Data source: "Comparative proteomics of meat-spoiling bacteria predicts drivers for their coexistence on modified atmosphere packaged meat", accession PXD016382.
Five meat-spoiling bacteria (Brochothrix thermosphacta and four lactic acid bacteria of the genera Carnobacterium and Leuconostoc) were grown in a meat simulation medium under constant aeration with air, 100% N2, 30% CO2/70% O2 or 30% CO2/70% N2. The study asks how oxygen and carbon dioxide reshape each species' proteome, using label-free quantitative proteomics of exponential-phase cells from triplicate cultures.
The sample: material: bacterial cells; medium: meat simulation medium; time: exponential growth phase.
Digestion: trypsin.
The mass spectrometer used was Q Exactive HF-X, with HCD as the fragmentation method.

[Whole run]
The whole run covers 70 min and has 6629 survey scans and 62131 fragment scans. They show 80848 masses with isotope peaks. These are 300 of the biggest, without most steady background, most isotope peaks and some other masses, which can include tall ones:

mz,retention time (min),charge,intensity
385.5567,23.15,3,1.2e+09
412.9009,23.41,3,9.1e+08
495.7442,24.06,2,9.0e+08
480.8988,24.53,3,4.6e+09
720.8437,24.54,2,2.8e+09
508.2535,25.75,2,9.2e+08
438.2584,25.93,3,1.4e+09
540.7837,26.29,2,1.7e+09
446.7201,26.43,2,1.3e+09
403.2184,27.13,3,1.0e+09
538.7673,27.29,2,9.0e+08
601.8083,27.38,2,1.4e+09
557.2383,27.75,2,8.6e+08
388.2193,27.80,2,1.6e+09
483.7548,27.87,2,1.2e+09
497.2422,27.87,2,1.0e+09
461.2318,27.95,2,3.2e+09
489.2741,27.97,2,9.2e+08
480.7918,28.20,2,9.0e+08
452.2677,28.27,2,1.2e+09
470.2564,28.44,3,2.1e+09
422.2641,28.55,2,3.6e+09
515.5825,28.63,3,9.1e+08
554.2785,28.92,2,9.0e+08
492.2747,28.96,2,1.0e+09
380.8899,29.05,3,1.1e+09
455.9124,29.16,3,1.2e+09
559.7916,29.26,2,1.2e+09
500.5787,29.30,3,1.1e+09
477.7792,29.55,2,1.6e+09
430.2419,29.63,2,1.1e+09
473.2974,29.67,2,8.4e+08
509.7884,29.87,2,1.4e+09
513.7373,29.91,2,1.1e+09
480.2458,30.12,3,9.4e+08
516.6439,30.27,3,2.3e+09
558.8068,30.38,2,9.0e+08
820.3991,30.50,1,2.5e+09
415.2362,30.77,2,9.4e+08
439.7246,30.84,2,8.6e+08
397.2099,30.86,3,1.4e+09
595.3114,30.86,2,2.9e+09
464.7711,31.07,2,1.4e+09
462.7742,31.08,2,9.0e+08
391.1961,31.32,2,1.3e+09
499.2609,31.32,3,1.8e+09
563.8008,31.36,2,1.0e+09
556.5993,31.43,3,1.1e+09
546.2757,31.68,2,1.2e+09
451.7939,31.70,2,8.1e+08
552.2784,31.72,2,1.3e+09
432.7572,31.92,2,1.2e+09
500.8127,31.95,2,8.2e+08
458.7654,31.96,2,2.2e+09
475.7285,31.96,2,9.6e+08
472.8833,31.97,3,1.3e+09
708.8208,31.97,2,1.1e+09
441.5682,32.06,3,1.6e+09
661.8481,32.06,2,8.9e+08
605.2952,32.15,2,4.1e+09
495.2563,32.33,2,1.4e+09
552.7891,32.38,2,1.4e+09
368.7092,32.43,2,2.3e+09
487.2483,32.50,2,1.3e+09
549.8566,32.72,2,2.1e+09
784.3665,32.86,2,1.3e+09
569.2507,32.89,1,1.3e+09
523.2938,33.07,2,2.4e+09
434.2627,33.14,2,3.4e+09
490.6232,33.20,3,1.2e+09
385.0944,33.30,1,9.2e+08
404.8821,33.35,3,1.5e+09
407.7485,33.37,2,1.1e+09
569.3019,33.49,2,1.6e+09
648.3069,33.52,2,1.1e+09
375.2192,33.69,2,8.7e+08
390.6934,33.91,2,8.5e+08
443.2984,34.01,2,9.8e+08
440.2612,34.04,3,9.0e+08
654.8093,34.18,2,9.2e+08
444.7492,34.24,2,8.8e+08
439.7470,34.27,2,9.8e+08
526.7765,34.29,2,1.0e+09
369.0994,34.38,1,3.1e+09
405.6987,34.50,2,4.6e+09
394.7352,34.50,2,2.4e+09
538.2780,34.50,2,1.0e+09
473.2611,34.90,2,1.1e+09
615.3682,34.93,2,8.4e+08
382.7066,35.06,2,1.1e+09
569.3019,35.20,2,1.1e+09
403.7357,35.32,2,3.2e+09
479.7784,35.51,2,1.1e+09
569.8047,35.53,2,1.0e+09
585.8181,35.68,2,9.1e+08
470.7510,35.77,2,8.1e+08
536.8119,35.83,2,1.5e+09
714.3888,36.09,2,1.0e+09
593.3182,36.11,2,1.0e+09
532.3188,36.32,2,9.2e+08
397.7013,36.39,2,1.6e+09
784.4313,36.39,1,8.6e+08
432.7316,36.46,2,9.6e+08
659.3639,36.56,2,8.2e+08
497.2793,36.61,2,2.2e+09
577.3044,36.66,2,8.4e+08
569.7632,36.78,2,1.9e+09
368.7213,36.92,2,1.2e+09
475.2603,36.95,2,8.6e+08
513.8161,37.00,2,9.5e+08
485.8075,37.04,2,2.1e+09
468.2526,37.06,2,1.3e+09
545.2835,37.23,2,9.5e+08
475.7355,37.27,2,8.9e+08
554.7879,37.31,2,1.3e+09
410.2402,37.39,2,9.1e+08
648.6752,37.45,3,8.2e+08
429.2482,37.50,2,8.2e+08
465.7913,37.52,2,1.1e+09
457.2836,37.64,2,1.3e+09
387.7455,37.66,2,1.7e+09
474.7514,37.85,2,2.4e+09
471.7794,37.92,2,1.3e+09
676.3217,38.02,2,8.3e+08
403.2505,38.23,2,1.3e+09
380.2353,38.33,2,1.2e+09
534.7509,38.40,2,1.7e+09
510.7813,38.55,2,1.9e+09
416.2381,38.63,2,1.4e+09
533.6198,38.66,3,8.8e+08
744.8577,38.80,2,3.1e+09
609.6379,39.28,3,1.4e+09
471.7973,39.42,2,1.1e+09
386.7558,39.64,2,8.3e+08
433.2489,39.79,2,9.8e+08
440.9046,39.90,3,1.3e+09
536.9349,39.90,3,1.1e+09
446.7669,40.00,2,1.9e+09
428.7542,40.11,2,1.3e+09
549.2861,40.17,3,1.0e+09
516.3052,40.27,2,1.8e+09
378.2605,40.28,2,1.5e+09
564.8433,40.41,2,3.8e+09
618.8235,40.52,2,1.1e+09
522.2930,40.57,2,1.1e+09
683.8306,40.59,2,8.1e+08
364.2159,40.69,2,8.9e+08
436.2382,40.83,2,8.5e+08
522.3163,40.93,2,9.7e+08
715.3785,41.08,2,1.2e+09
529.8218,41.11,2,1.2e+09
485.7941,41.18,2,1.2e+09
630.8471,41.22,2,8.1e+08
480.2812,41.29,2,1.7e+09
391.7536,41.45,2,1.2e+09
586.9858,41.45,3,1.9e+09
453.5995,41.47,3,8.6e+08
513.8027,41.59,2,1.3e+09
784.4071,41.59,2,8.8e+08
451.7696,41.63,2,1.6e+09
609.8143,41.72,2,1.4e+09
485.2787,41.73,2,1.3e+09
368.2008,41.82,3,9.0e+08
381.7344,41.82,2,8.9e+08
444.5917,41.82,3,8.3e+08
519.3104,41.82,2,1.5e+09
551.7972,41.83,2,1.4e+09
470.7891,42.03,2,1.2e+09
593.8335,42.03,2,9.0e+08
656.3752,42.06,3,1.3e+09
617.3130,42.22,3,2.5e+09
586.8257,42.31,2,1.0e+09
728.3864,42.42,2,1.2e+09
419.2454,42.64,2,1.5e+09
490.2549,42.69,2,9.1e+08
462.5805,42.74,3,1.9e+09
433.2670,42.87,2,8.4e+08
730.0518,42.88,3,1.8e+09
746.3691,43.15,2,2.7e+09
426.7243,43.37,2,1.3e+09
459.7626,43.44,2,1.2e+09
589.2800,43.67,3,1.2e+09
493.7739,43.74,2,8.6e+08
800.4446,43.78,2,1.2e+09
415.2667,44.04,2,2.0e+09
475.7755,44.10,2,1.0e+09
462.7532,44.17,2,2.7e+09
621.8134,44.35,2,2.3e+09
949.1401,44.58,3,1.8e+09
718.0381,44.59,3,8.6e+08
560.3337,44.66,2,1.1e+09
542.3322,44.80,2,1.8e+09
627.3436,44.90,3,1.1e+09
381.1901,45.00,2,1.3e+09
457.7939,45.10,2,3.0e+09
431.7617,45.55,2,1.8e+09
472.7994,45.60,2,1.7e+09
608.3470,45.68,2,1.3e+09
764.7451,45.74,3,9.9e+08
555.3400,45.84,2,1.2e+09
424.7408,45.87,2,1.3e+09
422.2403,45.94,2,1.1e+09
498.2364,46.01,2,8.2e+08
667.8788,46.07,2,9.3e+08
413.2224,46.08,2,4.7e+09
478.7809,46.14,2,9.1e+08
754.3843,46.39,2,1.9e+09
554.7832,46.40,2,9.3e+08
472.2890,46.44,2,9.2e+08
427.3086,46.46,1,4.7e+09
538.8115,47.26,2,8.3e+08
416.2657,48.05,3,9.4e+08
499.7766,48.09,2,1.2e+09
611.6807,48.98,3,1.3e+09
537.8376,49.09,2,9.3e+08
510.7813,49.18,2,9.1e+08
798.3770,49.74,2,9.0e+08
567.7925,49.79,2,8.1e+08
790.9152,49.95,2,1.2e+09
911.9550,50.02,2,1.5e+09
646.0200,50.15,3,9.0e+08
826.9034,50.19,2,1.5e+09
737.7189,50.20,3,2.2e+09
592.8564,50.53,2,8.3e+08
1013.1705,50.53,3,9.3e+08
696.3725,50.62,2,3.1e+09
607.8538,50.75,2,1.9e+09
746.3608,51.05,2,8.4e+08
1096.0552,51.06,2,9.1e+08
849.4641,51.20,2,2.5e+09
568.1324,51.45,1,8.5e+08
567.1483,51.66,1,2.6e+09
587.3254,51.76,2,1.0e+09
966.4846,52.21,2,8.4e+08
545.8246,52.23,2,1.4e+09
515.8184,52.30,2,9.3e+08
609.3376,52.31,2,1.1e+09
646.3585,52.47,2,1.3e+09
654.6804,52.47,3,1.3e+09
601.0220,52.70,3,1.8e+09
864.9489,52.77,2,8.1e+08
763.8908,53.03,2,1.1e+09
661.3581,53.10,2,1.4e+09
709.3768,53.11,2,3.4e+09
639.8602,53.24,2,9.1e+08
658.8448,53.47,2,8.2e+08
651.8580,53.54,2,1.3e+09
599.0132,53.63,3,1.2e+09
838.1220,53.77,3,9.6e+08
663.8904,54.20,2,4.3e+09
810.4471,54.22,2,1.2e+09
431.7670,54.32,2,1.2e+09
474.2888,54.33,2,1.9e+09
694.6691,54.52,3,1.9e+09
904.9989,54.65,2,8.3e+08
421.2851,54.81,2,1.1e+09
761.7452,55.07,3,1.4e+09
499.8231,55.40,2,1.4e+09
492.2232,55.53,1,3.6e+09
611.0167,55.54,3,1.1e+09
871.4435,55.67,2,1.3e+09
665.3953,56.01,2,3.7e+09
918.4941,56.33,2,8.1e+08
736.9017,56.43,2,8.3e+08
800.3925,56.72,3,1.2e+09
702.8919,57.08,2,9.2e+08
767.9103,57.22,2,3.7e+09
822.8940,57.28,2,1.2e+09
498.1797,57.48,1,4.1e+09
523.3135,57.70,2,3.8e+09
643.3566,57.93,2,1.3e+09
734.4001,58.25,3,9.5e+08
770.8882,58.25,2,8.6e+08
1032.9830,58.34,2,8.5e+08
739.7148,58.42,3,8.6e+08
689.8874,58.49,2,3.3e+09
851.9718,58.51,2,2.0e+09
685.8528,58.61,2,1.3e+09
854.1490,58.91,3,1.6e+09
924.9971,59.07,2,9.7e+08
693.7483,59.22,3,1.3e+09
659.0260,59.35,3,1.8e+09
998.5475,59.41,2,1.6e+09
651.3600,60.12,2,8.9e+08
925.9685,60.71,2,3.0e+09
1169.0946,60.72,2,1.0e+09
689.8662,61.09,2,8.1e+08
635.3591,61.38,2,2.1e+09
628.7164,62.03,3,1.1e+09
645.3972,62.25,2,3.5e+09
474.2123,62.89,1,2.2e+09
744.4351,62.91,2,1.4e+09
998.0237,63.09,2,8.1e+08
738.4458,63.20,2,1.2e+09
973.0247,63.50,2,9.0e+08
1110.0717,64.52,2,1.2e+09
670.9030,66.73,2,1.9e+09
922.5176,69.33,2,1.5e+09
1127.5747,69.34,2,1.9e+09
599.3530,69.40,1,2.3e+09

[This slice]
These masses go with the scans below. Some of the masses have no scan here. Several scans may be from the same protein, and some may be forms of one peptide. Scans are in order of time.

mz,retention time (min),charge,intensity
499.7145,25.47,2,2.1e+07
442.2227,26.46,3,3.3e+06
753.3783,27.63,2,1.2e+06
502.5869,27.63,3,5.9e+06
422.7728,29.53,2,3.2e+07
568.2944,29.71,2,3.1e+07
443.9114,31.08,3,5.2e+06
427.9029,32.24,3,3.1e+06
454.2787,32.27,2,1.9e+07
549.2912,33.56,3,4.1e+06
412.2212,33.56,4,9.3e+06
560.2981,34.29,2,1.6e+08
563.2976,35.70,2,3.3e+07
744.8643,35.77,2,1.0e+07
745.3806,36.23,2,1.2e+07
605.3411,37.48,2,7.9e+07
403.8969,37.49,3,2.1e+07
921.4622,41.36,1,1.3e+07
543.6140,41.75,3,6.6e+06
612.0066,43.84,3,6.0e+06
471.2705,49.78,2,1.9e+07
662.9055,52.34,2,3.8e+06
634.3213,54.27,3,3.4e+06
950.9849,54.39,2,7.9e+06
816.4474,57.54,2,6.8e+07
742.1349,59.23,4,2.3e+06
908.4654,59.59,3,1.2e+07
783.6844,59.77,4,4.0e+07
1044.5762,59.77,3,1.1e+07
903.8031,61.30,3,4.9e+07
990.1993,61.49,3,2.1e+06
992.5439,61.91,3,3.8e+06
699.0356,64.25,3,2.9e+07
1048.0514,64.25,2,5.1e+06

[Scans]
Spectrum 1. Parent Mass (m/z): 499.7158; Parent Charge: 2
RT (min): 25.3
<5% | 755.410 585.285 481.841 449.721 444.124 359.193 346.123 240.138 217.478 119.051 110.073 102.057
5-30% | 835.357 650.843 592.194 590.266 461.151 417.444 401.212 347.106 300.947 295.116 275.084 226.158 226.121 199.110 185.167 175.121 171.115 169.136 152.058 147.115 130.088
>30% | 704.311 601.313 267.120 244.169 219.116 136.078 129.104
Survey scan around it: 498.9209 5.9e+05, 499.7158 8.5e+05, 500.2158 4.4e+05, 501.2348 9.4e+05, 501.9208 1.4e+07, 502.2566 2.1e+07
Ion assignments: 244.169 is y2, 136.078 is immonium Y, 267.120 is a2, 129.104 is y1-18, 704.311 is y6, 461.151 is internal-NC[Carbamidomethyl]AD, 147.115 is y1, 835.357 is y7, 275.084 is internal-NC[Carbamidomethyl], 226.158 is y2-18, 295.116 is b2, 347.106 is internal-C[Carbamidomethyl]AD, 590.266 is y5, 130.088 is y1-17, 359.193 is y3, 346.123 is internal-NC[Carbamidomethyl]A
Best hit: YMNC[Carbamidomethyl]ADPK (confident)

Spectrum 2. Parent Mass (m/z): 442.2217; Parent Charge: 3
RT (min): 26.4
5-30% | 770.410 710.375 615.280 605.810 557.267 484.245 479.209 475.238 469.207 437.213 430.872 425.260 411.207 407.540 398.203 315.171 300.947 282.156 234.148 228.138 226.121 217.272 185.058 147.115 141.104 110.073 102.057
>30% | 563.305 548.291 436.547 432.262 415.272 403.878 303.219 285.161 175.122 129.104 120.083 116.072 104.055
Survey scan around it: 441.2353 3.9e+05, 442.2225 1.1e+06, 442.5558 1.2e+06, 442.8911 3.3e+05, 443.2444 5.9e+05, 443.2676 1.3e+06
Ion assignments: 120.083 is immonium F, 563.305 is y4, 432.262 is y3, 548.291 is y8^2, 104.055 is immonium M, 303.219 is y2, 436.547 is parent-17^3, 175.122 is y1, 403.878 is y9^3, 710.375 is y5, 484.245 is y7^2, 475.238 is y7-18^2, 615.280 is b5, 411.207 is y6-17^2, 469.207 is b4-18, 282.156 is y4^2, 102.057 is immonium E
Best hit: DNKEQFMEKR (confident)

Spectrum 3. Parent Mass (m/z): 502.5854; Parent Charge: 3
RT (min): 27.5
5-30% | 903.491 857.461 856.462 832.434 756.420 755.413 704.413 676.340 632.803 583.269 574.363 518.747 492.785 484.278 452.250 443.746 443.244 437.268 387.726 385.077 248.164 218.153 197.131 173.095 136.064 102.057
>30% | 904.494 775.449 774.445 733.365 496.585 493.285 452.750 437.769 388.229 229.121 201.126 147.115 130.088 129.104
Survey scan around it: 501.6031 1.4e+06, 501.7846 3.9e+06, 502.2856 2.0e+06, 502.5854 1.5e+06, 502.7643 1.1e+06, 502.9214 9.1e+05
Ion assignments: 496.585 is parent-18^3, 452.250 is b4-18, 632.803 is y10^2, 583.269 is y9^2, 518.747 is y8^2
Best hit: QIVEDM[Oxidation]EKNEVR (probable)

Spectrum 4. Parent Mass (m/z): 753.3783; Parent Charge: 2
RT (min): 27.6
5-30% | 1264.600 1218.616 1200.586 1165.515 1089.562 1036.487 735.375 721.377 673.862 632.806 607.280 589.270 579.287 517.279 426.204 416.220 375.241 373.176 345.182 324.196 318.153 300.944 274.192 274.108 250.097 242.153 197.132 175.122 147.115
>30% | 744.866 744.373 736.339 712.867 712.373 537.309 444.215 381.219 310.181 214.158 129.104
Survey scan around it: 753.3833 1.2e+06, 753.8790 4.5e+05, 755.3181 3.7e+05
Ion assignments: 744.866 is parent-17^2, 744.373 is parent-18^2, 214.158 is a2, 721.377 is parent-64^2, 242.153 is b2, 175.122 is y1, 274.192 is y2, 1264.600 is y10, 632.806 is y10^2, 517.279 is y4, 324.196 is b3-17, 1036.487 is y8
Best hit: QIVEDM[Oxidation]EKNEVR (confident)
Likely also present: ASKETQEQIDTVR, charge 2, m/z 752.90; its peaks: 375.241 is y3, 416.220 is b4, 1089.562 is y9, 1218.616 is y10

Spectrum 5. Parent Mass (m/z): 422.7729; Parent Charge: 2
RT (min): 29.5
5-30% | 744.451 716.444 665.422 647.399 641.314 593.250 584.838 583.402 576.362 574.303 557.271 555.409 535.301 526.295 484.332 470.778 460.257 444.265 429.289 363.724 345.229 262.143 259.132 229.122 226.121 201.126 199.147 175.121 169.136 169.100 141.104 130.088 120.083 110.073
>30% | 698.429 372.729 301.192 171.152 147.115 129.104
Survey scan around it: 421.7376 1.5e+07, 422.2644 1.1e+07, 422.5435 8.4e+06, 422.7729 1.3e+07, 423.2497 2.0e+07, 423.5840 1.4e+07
Ion assignments: 129.104 is y1-18, 698.429 is b6, 147.115 is y1, 262.143 is y2, 130.088 is y1-17, 484.332 is b4, 583.402 is b5, 555.409 is a5
Best hit: RLITVDK (probable)
Likely also present: VPAFKPGK, charge 2, m/z 422.26; its peaks: 301.192 is y3, 429.289 is y4, 576.362 is y5, 647.399 is y6, 744.451 is y7

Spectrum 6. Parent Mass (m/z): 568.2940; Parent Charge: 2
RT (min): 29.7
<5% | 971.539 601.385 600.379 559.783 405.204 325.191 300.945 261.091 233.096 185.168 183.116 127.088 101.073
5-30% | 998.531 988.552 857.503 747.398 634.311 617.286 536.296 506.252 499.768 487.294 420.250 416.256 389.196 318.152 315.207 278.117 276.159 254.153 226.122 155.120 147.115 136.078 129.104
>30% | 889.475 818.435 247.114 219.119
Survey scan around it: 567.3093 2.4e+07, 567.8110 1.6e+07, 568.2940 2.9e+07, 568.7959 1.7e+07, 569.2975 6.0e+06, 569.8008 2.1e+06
Ion assignments: 219.119 is a2, 889.475 is y8, 247.114 is b2, 818.435 is y7, 318.152 is b3, 747.398 is y6, 536.296 is parent-64^2, 506.252 is y4, 634.311 is y5, 147.115 is y1, 276.159 is y2, 254.153 is b3-64, 988.552 is y9, 129.104 is y1-18, 617.286 is y5-17, 183.116 is b2-64, 559.783 is parent-17^2, 101.073 is immonium Q, 325.191 is b4-64, 405.204 is y3
Best hit: M[Oxidation]VAAIQTEEK (confident)

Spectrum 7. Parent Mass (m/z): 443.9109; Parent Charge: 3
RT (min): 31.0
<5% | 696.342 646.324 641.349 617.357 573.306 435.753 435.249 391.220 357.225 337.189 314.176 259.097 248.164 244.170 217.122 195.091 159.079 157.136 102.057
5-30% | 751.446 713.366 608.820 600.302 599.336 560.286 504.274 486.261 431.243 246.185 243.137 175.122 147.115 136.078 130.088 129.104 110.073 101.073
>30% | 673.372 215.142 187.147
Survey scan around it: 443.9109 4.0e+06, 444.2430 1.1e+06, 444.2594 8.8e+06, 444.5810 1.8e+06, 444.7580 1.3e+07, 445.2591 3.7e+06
Ion assignments: 129.104 is y1-18, 713.366 is b6, 147.115 is y1, 504.274 is y4, 608.820 is y10^2, 246.185 is y2, 600.302 is y10-17^2, 130.088 is y1-17, 486.261 is y4-18, 102.057 is immonium E, 573.306 is y9^2, 157.136 is a2, 617.357 is y5, 696.342 is b6-17
Best hit: LAREENIEEVK (confident)

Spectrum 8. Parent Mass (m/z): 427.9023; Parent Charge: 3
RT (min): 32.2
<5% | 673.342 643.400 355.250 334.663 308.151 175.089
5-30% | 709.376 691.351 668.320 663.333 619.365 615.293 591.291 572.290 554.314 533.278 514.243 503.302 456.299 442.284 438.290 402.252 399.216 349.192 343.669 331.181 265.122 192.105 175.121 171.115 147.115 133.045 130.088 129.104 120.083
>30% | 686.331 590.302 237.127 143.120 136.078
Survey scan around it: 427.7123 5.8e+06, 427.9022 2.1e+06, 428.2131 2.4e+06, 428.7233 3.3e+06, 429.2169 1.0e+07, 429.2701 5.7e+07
Ion assignments: 136.078 is immonium Y, 456.299 is b4, 503.302 is y5, 402.252 is y4, 175.121 is y1, 120.083 is b2-17^2, 619.365 is b5, 133.045 is immonium C(cam), 438.290 is b4-18, 663.333 is y6, 355.250 is b3
Best hit: RVVTYC[Carbamidomethyl]TGGIR (confident)

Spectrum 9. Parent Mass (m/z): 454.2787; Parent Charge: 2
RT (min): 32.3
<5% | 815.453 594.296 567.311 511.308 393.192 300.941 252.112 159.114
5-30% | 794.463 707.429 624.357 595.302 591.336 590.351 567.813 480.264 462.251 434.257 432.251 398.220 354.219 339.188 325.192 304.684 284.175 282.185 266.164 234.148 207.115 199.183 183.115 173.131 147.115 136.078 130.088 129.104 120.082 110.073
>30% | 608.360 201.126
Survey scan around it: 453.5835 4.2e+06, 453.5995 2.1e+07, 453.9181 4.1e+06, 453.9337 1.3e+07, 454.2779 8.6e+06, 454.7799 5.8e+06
Ion assignments: 608.360 is y5, 201.126 is b2, 304.684 is y5^2, 794.463 is y7, 183.115 is b2-18, 282.185 is b3-18, 173.131 is a2, 707.429 is y6, 398.220 is y3, 129.104 is y1-18, 591.336 is y5-17, 284.175 is y2, 147.115 is y1, 462.251 is internal-PINH, 110.073 is immonium H, 354.219 is y6^2, 130.088 is y1-17, 325.192 is internal-PIN, 266.164 is y2-18, 511.308 is y4, 252.112 is internal-NH
Best hit: ISVPINHK (confident)

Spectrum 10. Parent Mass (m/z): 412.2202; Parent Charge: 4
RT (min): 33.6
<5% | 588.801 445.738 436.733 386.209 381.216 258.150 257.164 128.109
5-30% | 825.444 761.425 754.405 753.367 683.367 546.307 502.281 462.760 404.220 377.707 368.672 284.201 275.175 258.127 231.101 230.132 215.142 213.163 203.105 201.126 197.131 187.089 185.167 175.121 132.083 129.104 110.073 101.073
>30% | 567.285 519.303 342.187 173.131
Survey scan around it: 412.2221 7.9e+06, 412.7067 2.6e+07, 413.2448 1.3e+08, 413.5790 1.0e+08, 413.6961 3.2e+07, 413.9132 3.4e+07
Ion assignments: 567.285 is b5-18, 101.073 is a1, 175.121 is y1, 588.801 is y9^2
Best hit: QIVEDMEKNEVRR (possible)

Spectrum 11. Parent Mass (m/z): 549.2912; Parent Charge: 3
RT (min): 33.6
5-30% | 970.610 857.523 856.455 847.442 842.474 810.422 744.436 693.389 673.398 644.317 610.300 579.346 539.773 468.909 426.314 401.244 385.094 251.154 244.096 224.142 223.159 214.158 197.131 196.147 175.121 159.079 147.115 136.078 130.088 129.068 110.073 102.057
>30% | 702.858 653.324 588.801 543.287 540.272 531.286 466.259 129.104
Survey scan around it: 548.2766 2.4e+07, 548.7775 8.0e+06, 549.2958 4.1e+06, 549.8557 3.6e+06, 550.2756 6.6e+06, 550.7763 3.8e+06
Compared with scan 3, this peptide measures about 140.12 Da heavier. Moved by the same mass, divided by the ion's charge: scan 3's y8^2 to 588.801 (y9^2 here), y9^2 to 653.324 (y10^2 here), y10^2 to 702.858 (y11^2 here).
Ion assignments: 543.287 is parent-18^3, 702.858 is y11^2, 653.324 is y10^2, 588.801 is y9^2, 531.286 is y8^2, 214.158 is a2, 175.121 is y1, 468.909 is y11^3, 644.317 is y10-18^2, 102.057 is immonium E, 224.142 is b2-18, 401.244 is y6^2
Best hit: QIVEDMEKNEVRR (confident)
Likely also present: KLLAPGTTAVK, charge 2, m/z 549.86; its peaks: 147.115 is y1, 426.314 is b4, 673.398 is y7, 744.436 is y8, 857.523 is y9, 970.610 is y10

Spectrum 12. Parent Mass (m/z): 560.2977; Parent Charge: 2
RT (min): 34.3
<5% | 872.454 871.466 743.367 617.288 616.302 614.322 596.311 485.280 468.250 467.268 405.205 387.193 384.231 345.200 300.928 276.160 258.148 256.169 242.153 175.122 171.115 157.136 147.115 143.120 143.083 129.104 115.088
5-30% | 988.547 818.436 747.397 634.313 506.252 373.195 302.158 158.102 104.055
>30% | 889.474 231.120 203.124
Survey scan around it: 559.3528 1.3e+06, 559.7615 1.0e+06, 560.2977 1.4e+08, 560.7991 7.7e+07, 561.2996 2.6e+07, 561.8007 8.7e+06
Relative to scan 6, this peptide measures about 15.99 Da lighter. Shared peaks include that scan's y2, y3, y4, y5, y6, y7, y8 and y9. Shifted by that mass: that scan's b2 to 231.120, b3 to 302.158.
Ion assignments: 203.124 is a2, 889.474 is y8, 231.120 is b2, 818.436 is y7, 104.055 is immonium M, 747.397 is y6, 302.158 is b3, 634.313 is y5, 506.252 is y4, 988.547 is y9, 373.195 is b4, 617.288 is y5-17, 242.153 is internal-IQ, 129.104 is y1-18, 616.302 is y5-18, 276.160 is y2, 405.205 is y3, 871.466 is y8-18, 387.193 is y3-18, 258.148 is y2-18, 256.169 is internal-AAI, 147.115 is y1, 171.115 is internal-VA, 143.083 is internal-AA, 345.200 is a4, 143.120 is internal-VA-28, 384.231 is internal-AAIQ, 115.088 is internal-AA-28, 872.454 is y8-17
Best hit: MVAAIQTEEK (confident)

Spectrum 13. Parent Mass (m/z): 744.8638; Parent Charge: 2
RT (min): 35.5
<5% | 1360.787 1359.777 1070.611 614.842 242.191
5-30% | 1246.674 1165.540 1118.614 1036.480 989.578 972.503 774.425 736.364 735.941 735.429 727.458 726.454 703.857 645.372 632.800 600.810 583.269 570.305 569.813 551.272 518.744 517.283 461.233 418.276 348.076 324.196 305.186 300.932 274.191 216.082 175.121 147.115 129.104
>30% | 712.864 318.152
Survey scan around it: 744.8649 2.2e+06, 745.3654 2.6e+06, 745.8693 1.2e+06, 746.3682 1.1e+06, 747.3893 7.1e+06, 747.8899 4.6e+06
Against scan 3, this peptide measures about 17.02 Da lighter. The peaks in common include scan 3's y8^2, y9^2 and y10^2.
Ion assignments: 712.864 is parent-64^2, 274.191 is y2, 175.121 is y1, 517.283 is y4, 324.196 is b3, 461.233 is y7^2, 583.269 is y9^2, 645.372 is y5, 518.744 is y8^2, 632.800 is y10^2, 774.425 is y6, 1036.480 is y8, 1165.540 is y9, 736.364 is parent-17^2, 551.272 is y9-64^2
Best hit: [Gln->pyro-Glu]-QIVEDM[Oxidation]EKNEVR (confident)

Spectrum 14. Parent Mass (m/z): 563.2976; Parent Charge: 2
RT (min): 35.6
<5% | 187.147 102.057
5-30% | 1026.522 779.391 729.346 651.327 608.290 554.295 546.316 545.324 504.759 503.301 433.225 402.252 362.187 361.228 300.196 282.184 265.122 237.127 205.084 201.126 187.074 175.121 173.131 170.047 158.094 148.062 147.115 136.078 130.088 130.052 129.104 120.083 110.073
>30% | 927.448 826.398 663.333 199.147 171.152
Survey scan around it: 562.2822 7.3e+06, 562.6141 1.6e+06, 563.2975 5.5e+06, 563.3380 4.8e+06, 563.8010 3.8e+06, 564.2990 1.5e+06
Compared with scan 8, the neutral mass is about 156.10 Da lighter. Shared peaks include scan 8's y1, y4, y5 and y6. Shifted by that mass: scan 8's b3 to 199.147 (b2 here), b4 to 300.196 (b3 here).
Ion assignments: 927.448 is y8, 171.152 is a2, 663.333 is y6, 199.147 is b2, 826.398 is y7, 175.121 is y1, 237.127 is internal-TY-28, 503.301 is y5, 136.078 is immonium Y, 201.126 is internal-VT, 300.196 is b3, 554.295 is parent-18^2, 402.252 is y4, 1026.522 is y9, 265.122 is internal-TY, 158.094 is y1-17, 282.184 is b3-18, 504.759 is y9-18^2, 173.131 is internal-VT-28
Best hit: VVTYC[Carbamidomethyl]TGGIR (confident)

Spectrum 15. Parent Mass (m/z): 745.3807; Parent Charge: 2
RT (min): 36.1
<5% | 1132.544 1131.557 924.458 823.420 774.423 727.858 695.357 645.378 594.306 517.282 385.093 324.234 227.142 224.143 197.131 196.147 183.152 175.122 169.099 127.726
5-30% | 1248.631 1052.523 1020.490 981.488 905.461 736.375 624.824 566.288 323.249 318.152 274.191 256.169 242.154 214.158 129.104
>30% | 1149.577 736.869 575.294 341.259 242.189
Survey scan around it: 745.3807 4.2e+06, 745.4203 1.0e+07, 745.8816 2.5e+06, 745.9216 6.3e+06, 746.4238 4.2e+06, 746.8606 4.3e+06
Against scan 4, this peptide measures about 16.00 Da lighter. Shared peaks include that scan's b2, y1, y2 and y4. Moved by the same mass: that scan's y8 to 1020.490.
Ion assignments: 736.869 is parent-17^2, 736.375 is parent-18^2, 214.158 is a2, 242.154 is b2, 274.191 is y2, 1020.490 is y8, 905.461 is y7, 175.122 is y1, 645.378 is y5, 774.423 is y6, 517.282 is y4, 224.143 is b2-18
Best hit: QIVEDMEKNEVR (confident)
Likely also present: LKVPAGTQTGTNFR, charge 2, m/z 745.42; its peaks: 242.189 is b2, 341.259 is b3, 594.306 is y5, 695.357 is y6, 823.420 is y7, 981.488 is y9, 1052.523 is y10, 1149.577 is y11

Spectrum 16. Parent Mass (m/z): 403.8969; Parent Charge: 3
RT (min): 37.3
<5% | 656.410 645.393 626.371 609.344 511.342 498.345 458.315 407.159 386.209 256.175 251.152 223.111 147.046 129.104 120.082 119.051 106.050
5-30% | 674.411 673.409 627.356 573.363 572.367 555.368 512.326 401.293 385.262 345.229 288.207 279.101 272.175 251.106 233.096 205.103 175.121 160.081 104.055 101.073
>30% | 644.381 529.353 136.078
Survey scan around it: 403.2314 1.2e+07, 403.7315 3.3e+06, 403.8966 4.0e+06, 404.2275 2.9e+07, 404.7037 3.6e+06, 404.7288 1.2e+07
Ion assignments: 175.121 is y1, 385.262 is y3, 272.175 is y2, 555.368 is y5, 251.152 is b2, 498.345 is y4, 656.410 is y6
Best hit: HLSSETGILPR (probable)

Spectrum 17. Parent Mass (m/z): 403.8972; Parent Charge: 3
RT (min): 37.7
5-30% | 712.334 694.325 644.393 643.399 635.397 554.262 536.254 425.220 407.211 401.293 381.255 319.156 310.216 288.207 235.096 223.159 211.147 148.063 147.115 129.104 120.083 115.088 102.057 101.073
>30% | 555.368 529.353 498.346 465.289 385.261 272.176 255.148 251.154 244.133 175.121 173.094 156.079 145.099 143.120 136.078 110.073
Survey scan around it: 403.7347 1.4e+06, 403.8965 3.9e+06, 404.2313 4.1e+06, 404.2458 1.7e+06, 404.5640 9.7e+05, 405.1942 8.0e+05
Same precursor as scan 16 and at about the same time. Recurring here: that scan's b2, y1, y2, y3, y4 and y5.
Ion assignments: 385.261 is y3, 272.176 is y2, 555.368 is y5, 255.148 is y2-17, 175.121 is y1, 251.154 is b2, 110.073 is immonium H, 498.346 is y4, 554.262 is b5, 102.057 is immonium E, 712.334 is b7, 319.156 is b6-18^2, 425.220 is b4, 223.159 is a2, 407.211 is b4-18, 694.325 is b7-18, 211.147 is internal-LP, 536.254 is b5-18, 381.255 is internal-GILP
Best hit: HLSSETGILPR (confident)

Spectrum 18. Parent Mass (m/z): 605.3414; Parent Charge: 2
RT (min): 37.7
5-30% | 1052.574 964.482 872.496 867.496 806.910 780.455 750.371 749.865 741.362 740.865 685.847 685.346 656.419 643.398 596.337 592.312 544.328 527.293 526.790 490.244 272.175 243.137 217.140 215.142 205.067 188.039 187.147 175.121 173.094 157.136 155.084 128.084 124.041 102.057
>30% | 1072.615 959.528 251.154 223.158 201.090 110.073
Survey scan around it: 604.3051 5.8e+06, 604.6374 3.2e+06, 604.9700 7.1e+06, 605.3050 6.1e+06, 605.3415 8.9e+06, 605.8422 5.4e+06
Same neutral mass as scan 16, in a different charge state and at about the same time. Recurring here: scan 16's b2, y1, y2 and y6.
Ion assignments: 959.528 is y9, 251.154 is b2, 223.158 is a2, 110.073 is immonium H, 1072.615 is y10, 596.337 is parent-18^2, 872.496 is y8, 102.057 is immonium E, 656.419 is y6, 175.121 is y1, 272.175 is y2
Best hit: HLSSETGILPR (confident)

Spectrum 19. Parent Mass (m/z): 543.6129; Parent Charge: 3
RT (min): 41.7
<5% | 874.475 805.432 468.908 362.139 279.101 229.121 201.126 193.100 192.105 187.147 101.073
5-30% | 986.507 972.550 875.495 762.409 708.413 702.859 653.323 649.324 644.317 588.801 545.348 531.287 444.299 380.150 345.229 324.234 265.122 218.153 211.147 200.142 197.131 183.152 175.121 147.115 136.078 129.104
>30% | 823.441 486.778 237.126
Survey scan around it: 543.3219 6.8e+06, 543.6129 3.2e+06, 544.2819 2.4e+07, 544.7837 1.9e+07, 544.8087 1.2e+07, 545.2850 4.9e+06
Against scan 11, the neutral mass is about 17.03 Da lighter. Recurring here: that scan's y1, y8^2, y9^2, y10^2, y11^2 and y11^3.
Ion assignments: 653.323 is y10^2, 588.801 is y9^2, 531.287 is y8^2, 702.859 is y11^2, 197.131 is a2, 175.121 is y1, 644.317 is y10-18^2, 468.908 is y11^3, 101.073 is immonium Q
Best hit: [Gln->pyro-Glu]-QIVEDMEKNEVRR (probable)
Likely also present: LPIISNTEAK, charge 2, m/z 543.32; its peaks: 147.115 is y1, 211.147 is b2, 218.153 is y2, 324.234 is b3, 649.324 is y6, 762.409 is y7, 875.495 is y8, 972.550 is y9

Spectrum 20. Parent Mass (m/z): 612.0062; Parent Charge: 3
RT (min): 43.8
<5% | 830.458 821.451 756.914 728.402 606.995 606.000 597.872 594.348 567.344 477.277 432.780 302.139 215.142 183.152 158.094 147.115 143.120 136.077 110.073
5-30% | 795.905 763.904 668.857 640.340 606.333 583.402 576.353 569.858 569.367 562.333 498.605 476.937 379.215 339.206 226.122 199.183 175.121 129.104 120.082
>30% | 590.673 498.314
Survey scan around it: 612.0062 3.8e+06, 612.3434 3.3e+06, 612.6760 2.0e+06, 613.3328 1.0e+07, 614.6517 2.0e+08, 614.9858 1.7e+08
Ion assignments: 590.673 is parent-64^3, 498.314 is b4, 199.183 is a2, 175.121 is y1, 795.905 is y13-17^2, 120.082 is immonium F, 606.333 is parent-17^3, 379.215 is y3, 668.857 is y11^2, 432.780 is b7^2, 606.000 is parent-18^3, 821.451 is b14-18^2, 756.914 is b13^2, 728.402 is b12^2, 158.094 is y1-17
Best hit: LIDRPIRPM[Oxidation]FAEGFR (probable)

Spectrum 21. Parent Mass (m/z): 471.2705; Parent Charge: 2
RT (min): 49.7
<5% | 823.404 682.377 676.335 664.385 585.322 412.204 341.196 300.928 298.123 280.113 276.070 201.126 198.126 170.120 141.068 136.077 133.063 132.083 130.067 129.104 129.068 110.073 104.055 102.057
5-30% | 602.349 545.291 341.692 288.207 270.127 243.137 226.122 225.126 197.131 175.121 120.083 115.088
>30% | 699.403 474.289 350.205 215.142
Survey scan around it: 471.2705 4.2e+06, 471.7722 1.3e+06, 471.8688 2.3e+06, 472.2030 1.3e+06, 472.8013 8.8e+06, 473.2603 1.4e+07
Ion assignments: 350.205 is y5^2, 699.403 is y5, 215.142 is a2, 474.289 is y3, 602.349 is y4, 226.122 is internal-PQ, 341.692 is y5-17^2, 175.121 is y1, 288.207 is y2, 243.137 is b2, 225.126 is b2-18, 198.126 is internal-PQ-28, 585.322 is y4-17, 412.204 is internal-PQW, 102.057 is a1, 682.377 is y5-17
Best hit: ELPQWIR (confident)
Likely also present: EWDC[Carbamidomethyl]FMGFHGK, charge 3, m/z 471.87; its peaks: 341.196 is y3, 545.291 is y5, 676.335 is y6, 823.404 is y7

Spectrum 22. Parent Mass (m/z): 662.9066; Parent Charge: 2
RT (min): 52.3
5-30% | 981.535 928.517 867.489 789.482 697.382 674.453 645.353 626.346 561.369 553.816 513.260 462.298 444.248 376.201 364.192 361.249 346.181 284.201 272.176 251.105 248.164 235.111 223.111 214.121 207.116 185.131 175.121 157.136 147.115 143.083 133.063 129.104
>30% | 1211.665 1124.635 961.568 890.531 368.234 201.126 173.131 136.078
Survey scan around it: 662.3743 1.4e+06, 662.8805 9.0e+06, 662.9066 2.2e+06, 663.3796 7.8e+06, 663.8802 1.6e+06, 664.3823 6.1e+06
Ion assignments: 185.131 is b2, 284.201 is b3, 444.248 is y4, 928.517 is y8, 133.063 is y1, 157.136 is a2
Best hit: LAVINEKLPTLN (probable)
Likely also present: ISYATDLVTLTK, charge 2, m/z 662.88; its peaks: 147.115 is y1, 201.126 is b2, 248.164 is y2, 361.249 is y3, 364.192 is b3, 462.298 is y4, 561.369 is y5, 674.453 is y6, 789.482 is y7, 890.531 is y8, 961.568 is y9, 1124.635 is y10, 1211.665 is y11

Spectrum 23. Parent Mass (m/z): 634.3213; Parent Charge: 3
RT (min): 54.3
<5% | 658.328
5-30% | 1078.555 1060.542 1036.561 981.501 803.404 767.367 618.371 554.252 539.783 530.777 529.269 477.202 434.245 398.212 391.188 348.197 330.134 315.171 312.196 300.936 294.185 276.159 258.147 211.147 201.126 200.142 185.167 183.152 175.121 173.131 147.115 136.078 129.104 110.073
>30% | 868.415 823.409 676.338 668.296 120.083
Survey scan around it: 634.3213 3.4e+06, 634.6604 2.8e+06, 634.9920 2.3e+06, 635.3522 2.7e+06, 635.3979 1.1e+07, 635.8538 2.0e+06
Ion assignments: 120.083 is immonium F, 868.415 is y7, 823.409 is b7, 676.338 is b6, 668.296 is y5, 129.104 is y1-18, 1078.555 is y9, 183.152 is internal-PL-28, 767.367 is y6, 539.783 is y9^2, 981.501 is y8, 276.159 is y2, 211.147 is internal-PL, 200.142 is b2, 173.131 is internal-TV-28, 554.252 is y4, 258.147 is y2-18, 529.269 is b5, 530.777 is y9-18^2, 315.171 is b3, 201.126 is internal-TV, 147.115 is y1, 391.188 is y3, 1060.542 is y9-18, 330.134 is internal-DVD, 294.185 is internal-PLT-18, 477.202 is internal-DVDF, 136.078 is immonium Y, 312.196 is internal-PLT, 658.328 is b6-18
Best hit: AKDVDFFPLTVNYDEK (probable)

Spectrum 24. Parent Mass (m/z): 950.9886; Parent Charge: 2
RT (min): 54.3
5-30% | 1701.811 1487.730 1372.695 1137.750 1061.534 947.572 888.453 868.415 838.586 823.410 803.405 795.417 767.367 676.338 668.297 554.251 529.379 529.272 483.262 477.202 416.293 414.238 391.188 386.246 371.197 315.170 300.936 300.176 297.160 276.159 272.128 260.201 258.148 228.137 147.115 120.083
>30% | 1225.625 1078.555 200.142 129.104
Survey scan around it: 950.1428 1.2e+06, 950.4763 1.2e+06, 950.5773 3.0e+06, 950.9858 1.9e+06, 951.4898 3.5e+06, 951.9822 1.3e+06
The same neutral mass as scan 23, at another charge and at about the same time. Recurring here: that scan's y1, y2, y3, y4, y5, y6, y7 and y9.
Ion assignments: 1078.555 is y9, 129.104 is y1-18, 1225.625 is y10, 200.142 is b2, 823.410 is b7, 529.272 is b5, 668.297 is y5, 315.170 is b3, 676.338 is b6, 1372.695 is y11, 1487.730 is y12, 276.159 is y2, 868.415 is y7, 414.238 is b4, 147.115 is y1, 258.148 is y2-18, 767.367 is y6, 795.417 is a7, 391.188 is y3, 554.251 is y4, 477.202 is internal-DVDF, 386.246 is a4, 297.160 is b3-18, 1701.811 is y14, 120.083 is immonium F, 1061.534 is y9-17
Best hit: AKDVDFFPLTVNYDEK (probable)

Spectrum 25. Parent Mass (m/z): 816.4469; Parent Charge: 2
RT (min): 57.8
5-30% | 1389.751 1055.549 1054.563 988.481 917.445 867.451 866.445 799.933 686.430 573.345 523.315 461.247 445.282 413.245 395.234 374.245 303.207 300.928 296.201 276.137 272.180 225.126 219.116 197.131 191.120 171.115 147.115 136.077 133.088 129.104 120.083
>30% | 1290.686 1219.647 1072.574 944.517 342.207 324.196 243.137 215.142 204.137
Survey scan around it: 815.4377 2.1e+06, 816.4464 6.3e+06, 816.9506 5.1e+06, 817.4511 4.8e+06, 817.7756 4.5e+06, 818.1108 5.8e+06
Ion assignments: 243.137 is b2, 215.142 is a2, 204.137 is y2, 342.207 is b3, 1290.686 is y12, 1219.647 is y11, 944.517 is y9, 324.196 is b3-18, 1072.574 is y10, 120.083 is immonium F, 303.207 is y3, 395.234 is b4-18, 573.345 is y6, 445.282 is y5, 374.245 is y4, 413.245 is b4, 1055.549 is y10-17, 686.430 is y7, 225.126 is b2-18, 129.104 is y1-18, 276.137 is internal-FQ, 147.115 is y1, 191.120 is internal-AF-28, 171.115 is internal-VA, 1054.563 is y10-18, 219.116 is internal-AF, 1389.751 is y13
Best hit: ELVAFQEEIQAAVGK (confident)

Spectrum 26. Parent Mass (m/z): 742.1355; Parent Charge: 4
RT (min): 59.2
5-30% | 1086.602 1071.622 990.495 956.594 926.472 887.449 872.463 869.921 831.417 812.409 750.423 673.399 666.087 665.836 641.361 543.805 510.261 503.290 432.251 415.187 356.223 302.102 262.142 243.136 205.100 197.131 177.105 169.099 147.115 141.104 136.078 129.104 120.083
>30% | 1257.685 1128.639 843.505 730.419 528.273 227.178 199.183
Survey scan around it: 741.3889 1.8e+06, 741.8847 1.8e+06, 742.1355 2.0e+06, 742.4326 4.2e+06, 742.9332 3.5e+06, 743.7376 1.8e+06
Ion assignments: 129.104 is y1-18, 926.472 is y16^2, 869.921 is y15^2, 147.115 is y1, 872.463 is b7, 990.495 is y17^2, 812.409 is y14^2, 136.078 is immonium Y
Best hit: EKMEIQLLQIDAELEKEVNDSYQAK selected as M+1 (possible)

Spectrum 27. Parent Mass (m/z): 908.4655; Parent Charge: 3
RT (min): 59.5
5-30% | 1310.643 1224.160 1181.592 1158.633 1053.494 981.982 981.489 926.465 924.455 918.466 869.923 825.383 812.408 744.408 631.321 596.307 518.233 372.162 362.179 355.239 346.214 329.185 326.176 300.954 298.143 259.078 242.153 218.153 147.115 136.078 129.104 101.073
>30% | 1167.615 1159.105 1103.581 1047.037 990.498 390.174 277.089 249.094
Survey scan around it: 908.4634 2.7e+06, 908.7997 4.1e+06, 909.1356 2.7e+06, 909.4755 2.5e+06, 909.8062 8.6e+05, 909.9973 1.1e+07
Ion assignments: 390.174 is b3, 277.089 is b2, 1047.037 is y18^2, 1103.581 is y19^2, 249.094 is a2, 1167.615 is y20^2, 1159.105 is y20-17^2, 990.498 is y17^2, 242.153 is internal-IQ, 518.233 is b4, 926.465 is y16^2, 596.307 is y5, 631.321 is b5, 355.239 is internal-IQL, 259.078 is b2-18, 1224.160 is y21^2, 326.176 is b3-64, 869.923 is y15^2, 136.078 is immonium Y, 1053.494 is y9, 129.104 is y1-18, 825.383 is y7, 981.982 is y17-17^2, 812.408 is y14^2, 1181.592 is y10, 218.153 is y2, 924.455 is y8, 362.179 is a3, 372.162 is b3-18, 1310.643 is y11, 329.185 is y3-17, 101.073 is immonium Q, 744.408 is b6, 981.489 is y17-18^2, 147.115 is y1, 346.214 is y3
Best hit: M[Oxidation]EIQLLQIDAELEKEVNDSYQAK (confident)

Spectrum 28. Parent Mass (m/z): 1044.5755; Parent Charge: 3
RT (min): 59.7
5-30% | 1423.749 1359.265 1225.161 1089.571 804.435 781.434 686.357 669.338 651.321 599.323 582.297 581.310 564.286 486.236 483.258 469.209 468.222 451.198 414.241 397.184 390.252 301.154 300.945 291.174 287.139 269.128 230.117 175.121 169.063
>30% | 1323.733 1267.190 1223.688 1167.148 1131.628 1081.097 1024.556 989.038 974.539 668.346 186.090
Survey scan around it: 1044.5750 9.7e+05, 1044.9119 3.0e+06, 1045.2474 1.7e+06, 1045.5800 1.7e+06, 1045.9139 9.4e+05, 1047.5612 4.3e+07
Ion assignments: 1167.148 is y22^2, 989.038 is y18^2, 1267.190 is y24^2, 974.539 is y9, 1024.556 is y19^2, 1131.628 is y21^2, 1223.688 is y23^2, 1323.733 is y25^2, 186.090 is b2, 1081.097 is y20^2, 668.346 is b7-18, 1359.265 is y26^2, 486.236 is b5, 390.252 is y3, 301.154 is internal-TQA, 599.323 is b6, 175.121 is y1, 230.117 is internal-QT, 287.139 is b3, 581.310 is b6-18, 781.434 is b8-18, 804.435 is y7, 468.222 is b5-18, 582.297 is b6-17, 469.209 is b5-17, 169.063 is b2-17, 686.357 is b7, 269.128 is b3-18, 669.338 is b7-17, 1089.571 is y10, 397.184 is b4-18, 414.241 is internal-TQAL
Best hit: GQTQALSIATLAPLGEHQIIDGLGLEDSKR (confident)

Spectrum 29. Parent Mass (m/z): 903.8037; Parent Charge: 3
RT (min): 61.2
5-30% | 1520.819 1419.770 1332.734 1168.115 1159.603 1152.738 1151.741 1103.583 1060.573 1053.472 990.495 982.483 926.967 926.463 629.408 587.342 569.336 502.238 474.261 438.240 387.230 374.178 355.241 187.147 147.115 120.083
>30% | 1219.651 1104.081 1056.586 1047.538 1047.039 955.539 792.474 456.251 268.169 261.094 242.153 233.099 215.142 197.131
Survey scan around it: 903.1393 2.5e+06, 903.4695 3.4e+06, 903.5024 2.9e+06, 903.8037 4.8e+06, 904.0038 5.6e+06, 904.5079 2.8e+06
Ion assignments: 261.094 is b2, 1047.538 is b18-18^2, 1104.081 is y19^2 isotope, 1047.039 is y18^2, 233.099 is a2, 147.115 is y1, 1103.583 is y19^2, 374.178 is b3, 926.967 is y16^2 isotope, 990.495 is y17^2, 355.241 is internal-IQL, 502.238 is b4, 926.463 is y16^2
Best hit: MEIQLLQIDAELEKEVNDSYQAK selected as M+2 (probable)

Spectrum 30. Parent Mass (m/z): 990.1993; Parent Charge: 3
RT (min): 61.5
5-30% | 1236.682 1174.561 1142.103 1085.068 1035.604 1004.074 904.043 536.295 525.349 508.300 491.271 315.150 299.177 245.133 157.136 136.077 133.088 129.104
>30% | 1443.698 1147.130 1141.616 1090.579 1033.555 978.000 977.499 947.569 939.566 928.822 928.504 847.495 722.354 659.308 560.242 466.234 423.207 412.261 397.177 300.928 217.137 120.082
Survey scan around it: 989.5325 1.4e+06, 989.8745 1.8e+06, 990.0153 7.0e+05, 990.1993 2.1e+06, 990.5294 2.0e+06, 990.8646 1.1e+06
Ion assignments: 560.242 is b5-17, 397.177 is b4-17, 1033.555 is y19^2, 659.308 is b6-17, 1090.579 is y20^2, 1141.616 is y11, 939.566 is y9, 1236.682 is y12-18, 136.077 is immonium Y
Best hit: INGEYVINPTIEQNELSDIHLTVAGTK (possible)

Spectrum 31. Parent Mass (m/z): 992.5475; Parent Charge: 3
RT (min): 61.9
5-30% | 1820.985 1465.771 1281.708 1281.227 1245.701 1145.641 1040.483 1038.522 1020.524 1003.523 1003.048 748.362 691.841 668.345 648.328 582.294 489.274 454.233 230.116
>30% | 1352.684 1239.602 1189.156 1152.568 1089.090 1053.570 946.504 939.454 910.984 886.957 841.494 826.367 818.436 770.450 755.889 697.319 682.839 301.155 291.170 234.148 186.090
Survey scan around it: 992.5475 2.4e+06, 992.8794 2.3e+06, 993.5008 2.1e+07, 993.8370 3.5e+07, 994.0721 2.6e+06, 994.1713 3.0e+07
Against scan 28, this peptide measures about 156.08 Da lighter. Recurring here: scan 28's b2. Shifted by that mass, divided by the ion's charge: scan 28's y9 to 818.436 (y8 here), y18^2 to 910.984 (y17^2 here), y19^2 to 946.504 (y18^2 here), y20^2 to 1003.048 (y19^2 here), y21^2 to 1053.570 (y20^2 here).
Ion assignments: 1089.090 is y21^2, 910.984 is y17^2, 1189.156 is y23^2, 946.504 is y18^2, 186.090 is b2, 234.148 is y2, 818.436 is y8, 1053.570 is y20^2, 301.155 is internal-TQA, 1245.701 is y24^2, 1145.641 is y22^2, 582.294 is b6-17, 668.345 is b7-18, 1003.048 is y19^2, 648.328 is y6
Best hit: GQTQALSIATLAPLGEHQIIDGLGLEDSK (probable)

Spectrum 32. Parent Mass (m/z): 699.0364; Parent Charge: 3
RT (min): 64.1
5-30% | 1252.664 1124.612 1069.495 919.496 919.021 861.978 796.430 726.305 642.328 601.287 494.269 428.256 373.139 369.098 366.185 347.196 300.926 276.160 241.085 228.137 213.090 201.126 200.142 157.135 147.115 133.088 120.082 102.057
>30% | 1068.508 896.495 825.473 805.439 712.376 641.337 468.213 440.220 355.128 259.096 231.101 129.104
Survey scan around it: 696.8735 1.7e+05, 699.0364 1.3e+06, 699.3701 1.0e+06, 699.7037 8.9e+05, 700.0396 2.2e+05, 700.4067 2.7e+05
Ion assignments: 712.376 is y6, 355.128 is b3-18, 641.337 is y5, 896.495 is y8, 805.439 is y14^2, 129.104 is y1-18, 1068.508 is b9-18, 468.213 is b4-18, 259.096 is b2, 231.101 is a2, 347.196 is y3, 241.085 is b2-18, 494.269 is y4, 1124.612 is y10, 120.082 is immonium F, 147.115 is y1, 200.142 is internal-NI-28, 1069.495 is b9-17, 102.057 is a1, 796.430 is y14-18^2, 228.137 is internal-NI, 861.978 is y15^2, 428.256 is internal-KDIA, 276.160 is y2, 366.185 is internal-AFF, 373.139 is b3, 726.305 is b6-18
Best hit: EENIEEVKDIAIAFFAEK (confident)

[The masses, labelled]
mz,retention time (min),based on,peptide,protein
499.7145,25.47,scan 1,YMNC[Carbamidomethyl]ADPK,trhO
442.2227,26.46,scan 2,DNKEQFMEKR,trhO
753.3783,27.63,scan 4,QIVEDM[Oxidation]EKNEVR,pnp
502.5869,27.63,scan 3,QIVEDM[Oxidation]EKNEVR,pnp
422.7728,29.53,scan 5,RLITVDK,pnp
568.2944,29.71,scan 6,M[Oxidation]VAAIQTEEK,pnp
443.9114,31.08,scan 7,LAREENIEEVK,pnp
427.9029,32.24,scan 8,RVVTYC[Carbamidomethyl]TGGIR,trhO
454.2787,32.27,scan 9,ISVPINHK,trhO
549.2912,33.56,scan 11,QIVEDMEKNEVRR,pnp
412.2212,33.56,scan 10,QIVEDMEKNEVRR (uncertain),"pnp, if the peptide is right"
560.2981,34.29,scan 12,MVAAIQTEEK,pnp
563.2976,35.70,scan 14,VVTYC[Carbamidomethyl]TGGIR,trhO
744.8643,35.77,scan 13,[Gln->pyro-Glu]-QIVEDM[Oxidation]EKNEVR,pnp
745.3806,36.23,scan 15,QIVEDMEKNEVR,pnp
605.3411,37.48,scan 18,HLSSETGILPR,pnp
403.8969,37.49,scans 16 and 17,HLSSETGILPR,pnp
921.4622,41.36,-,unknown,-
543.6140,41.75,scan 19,[Gln->pyro-Glu]-QIVEDMEKNEVRR,pnp
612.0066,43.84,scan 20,LIDRPIRPM[Oxidation]FAEGFR,pnp
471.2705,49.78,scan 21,ELPQWIR,trhO
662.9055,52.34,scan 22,LAVINEKLPTLN,trhO
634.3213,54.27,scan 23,AKDVDFFPLTVNYDEK,pnp
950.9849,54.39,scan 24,AKDVDFFPLTVNYDEK,pnp
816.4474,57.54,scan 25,ELVAFQEEIQAAVGK,pnp
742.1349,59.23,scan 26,EKMEIQLLQIDAELEKEVNDSYQAK selected as M+1 (uncertain),"pnp, if the peptide is right"
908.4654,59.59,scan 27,M[Oxidation]EIQLLQIDAELEKEVNDSYQAK,pnp
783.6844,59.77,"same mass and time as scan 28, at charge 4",GQTQALSIATLAPLGEHQIIDGLGLEDSKR,pnp
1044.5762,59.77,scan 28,GQTQALSIATLAPLGEHQIIDGLGLEDSKR,pnp
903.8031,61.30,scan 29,MEIQLLQIDAELEKEVNDSYQAK selected as M+2,pnp
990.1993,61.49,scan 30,INGEYVINPTIEQNELSDIHLTVAGTK (uncertain),"pnp, if the peptide is right"
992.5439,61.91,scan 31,GQTQALSIATLAPLGEHQIIDGLGLEDSK,pnp
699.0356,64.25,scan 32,EENIEEVKDIAIAFFAEK,pnp
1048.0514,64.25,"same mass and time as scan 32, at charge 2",EENIEEVKDIAIAFFAEK,pnp

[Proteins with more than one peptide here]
- Scans 1, 2, 8, 9, 14, 21 and 22: 7 peptides of tRNA uridine(34) hydroxylase (trhO, A0AAW9K540). These scans cover residues 158-184, 232-239, 257-264 and 310-321 of its 321 residues.
- Scans 3, 4, 5, 6, 7, 11, 12, 13, 15, 16, 17, 18, 19, 20, 23, 24, 25, 27, 28, 29, 31 and 32: 13 peptides of Polyribonucleotide nucleotidyltransferase (pnp, A0AAW9JXG9). These scans cover residues 50-65, 93-107, 213-227, 230-283, 299-317, 330-340 and 350-379 of its 704 residues. Scans 10, 26 and 30 may belong here too.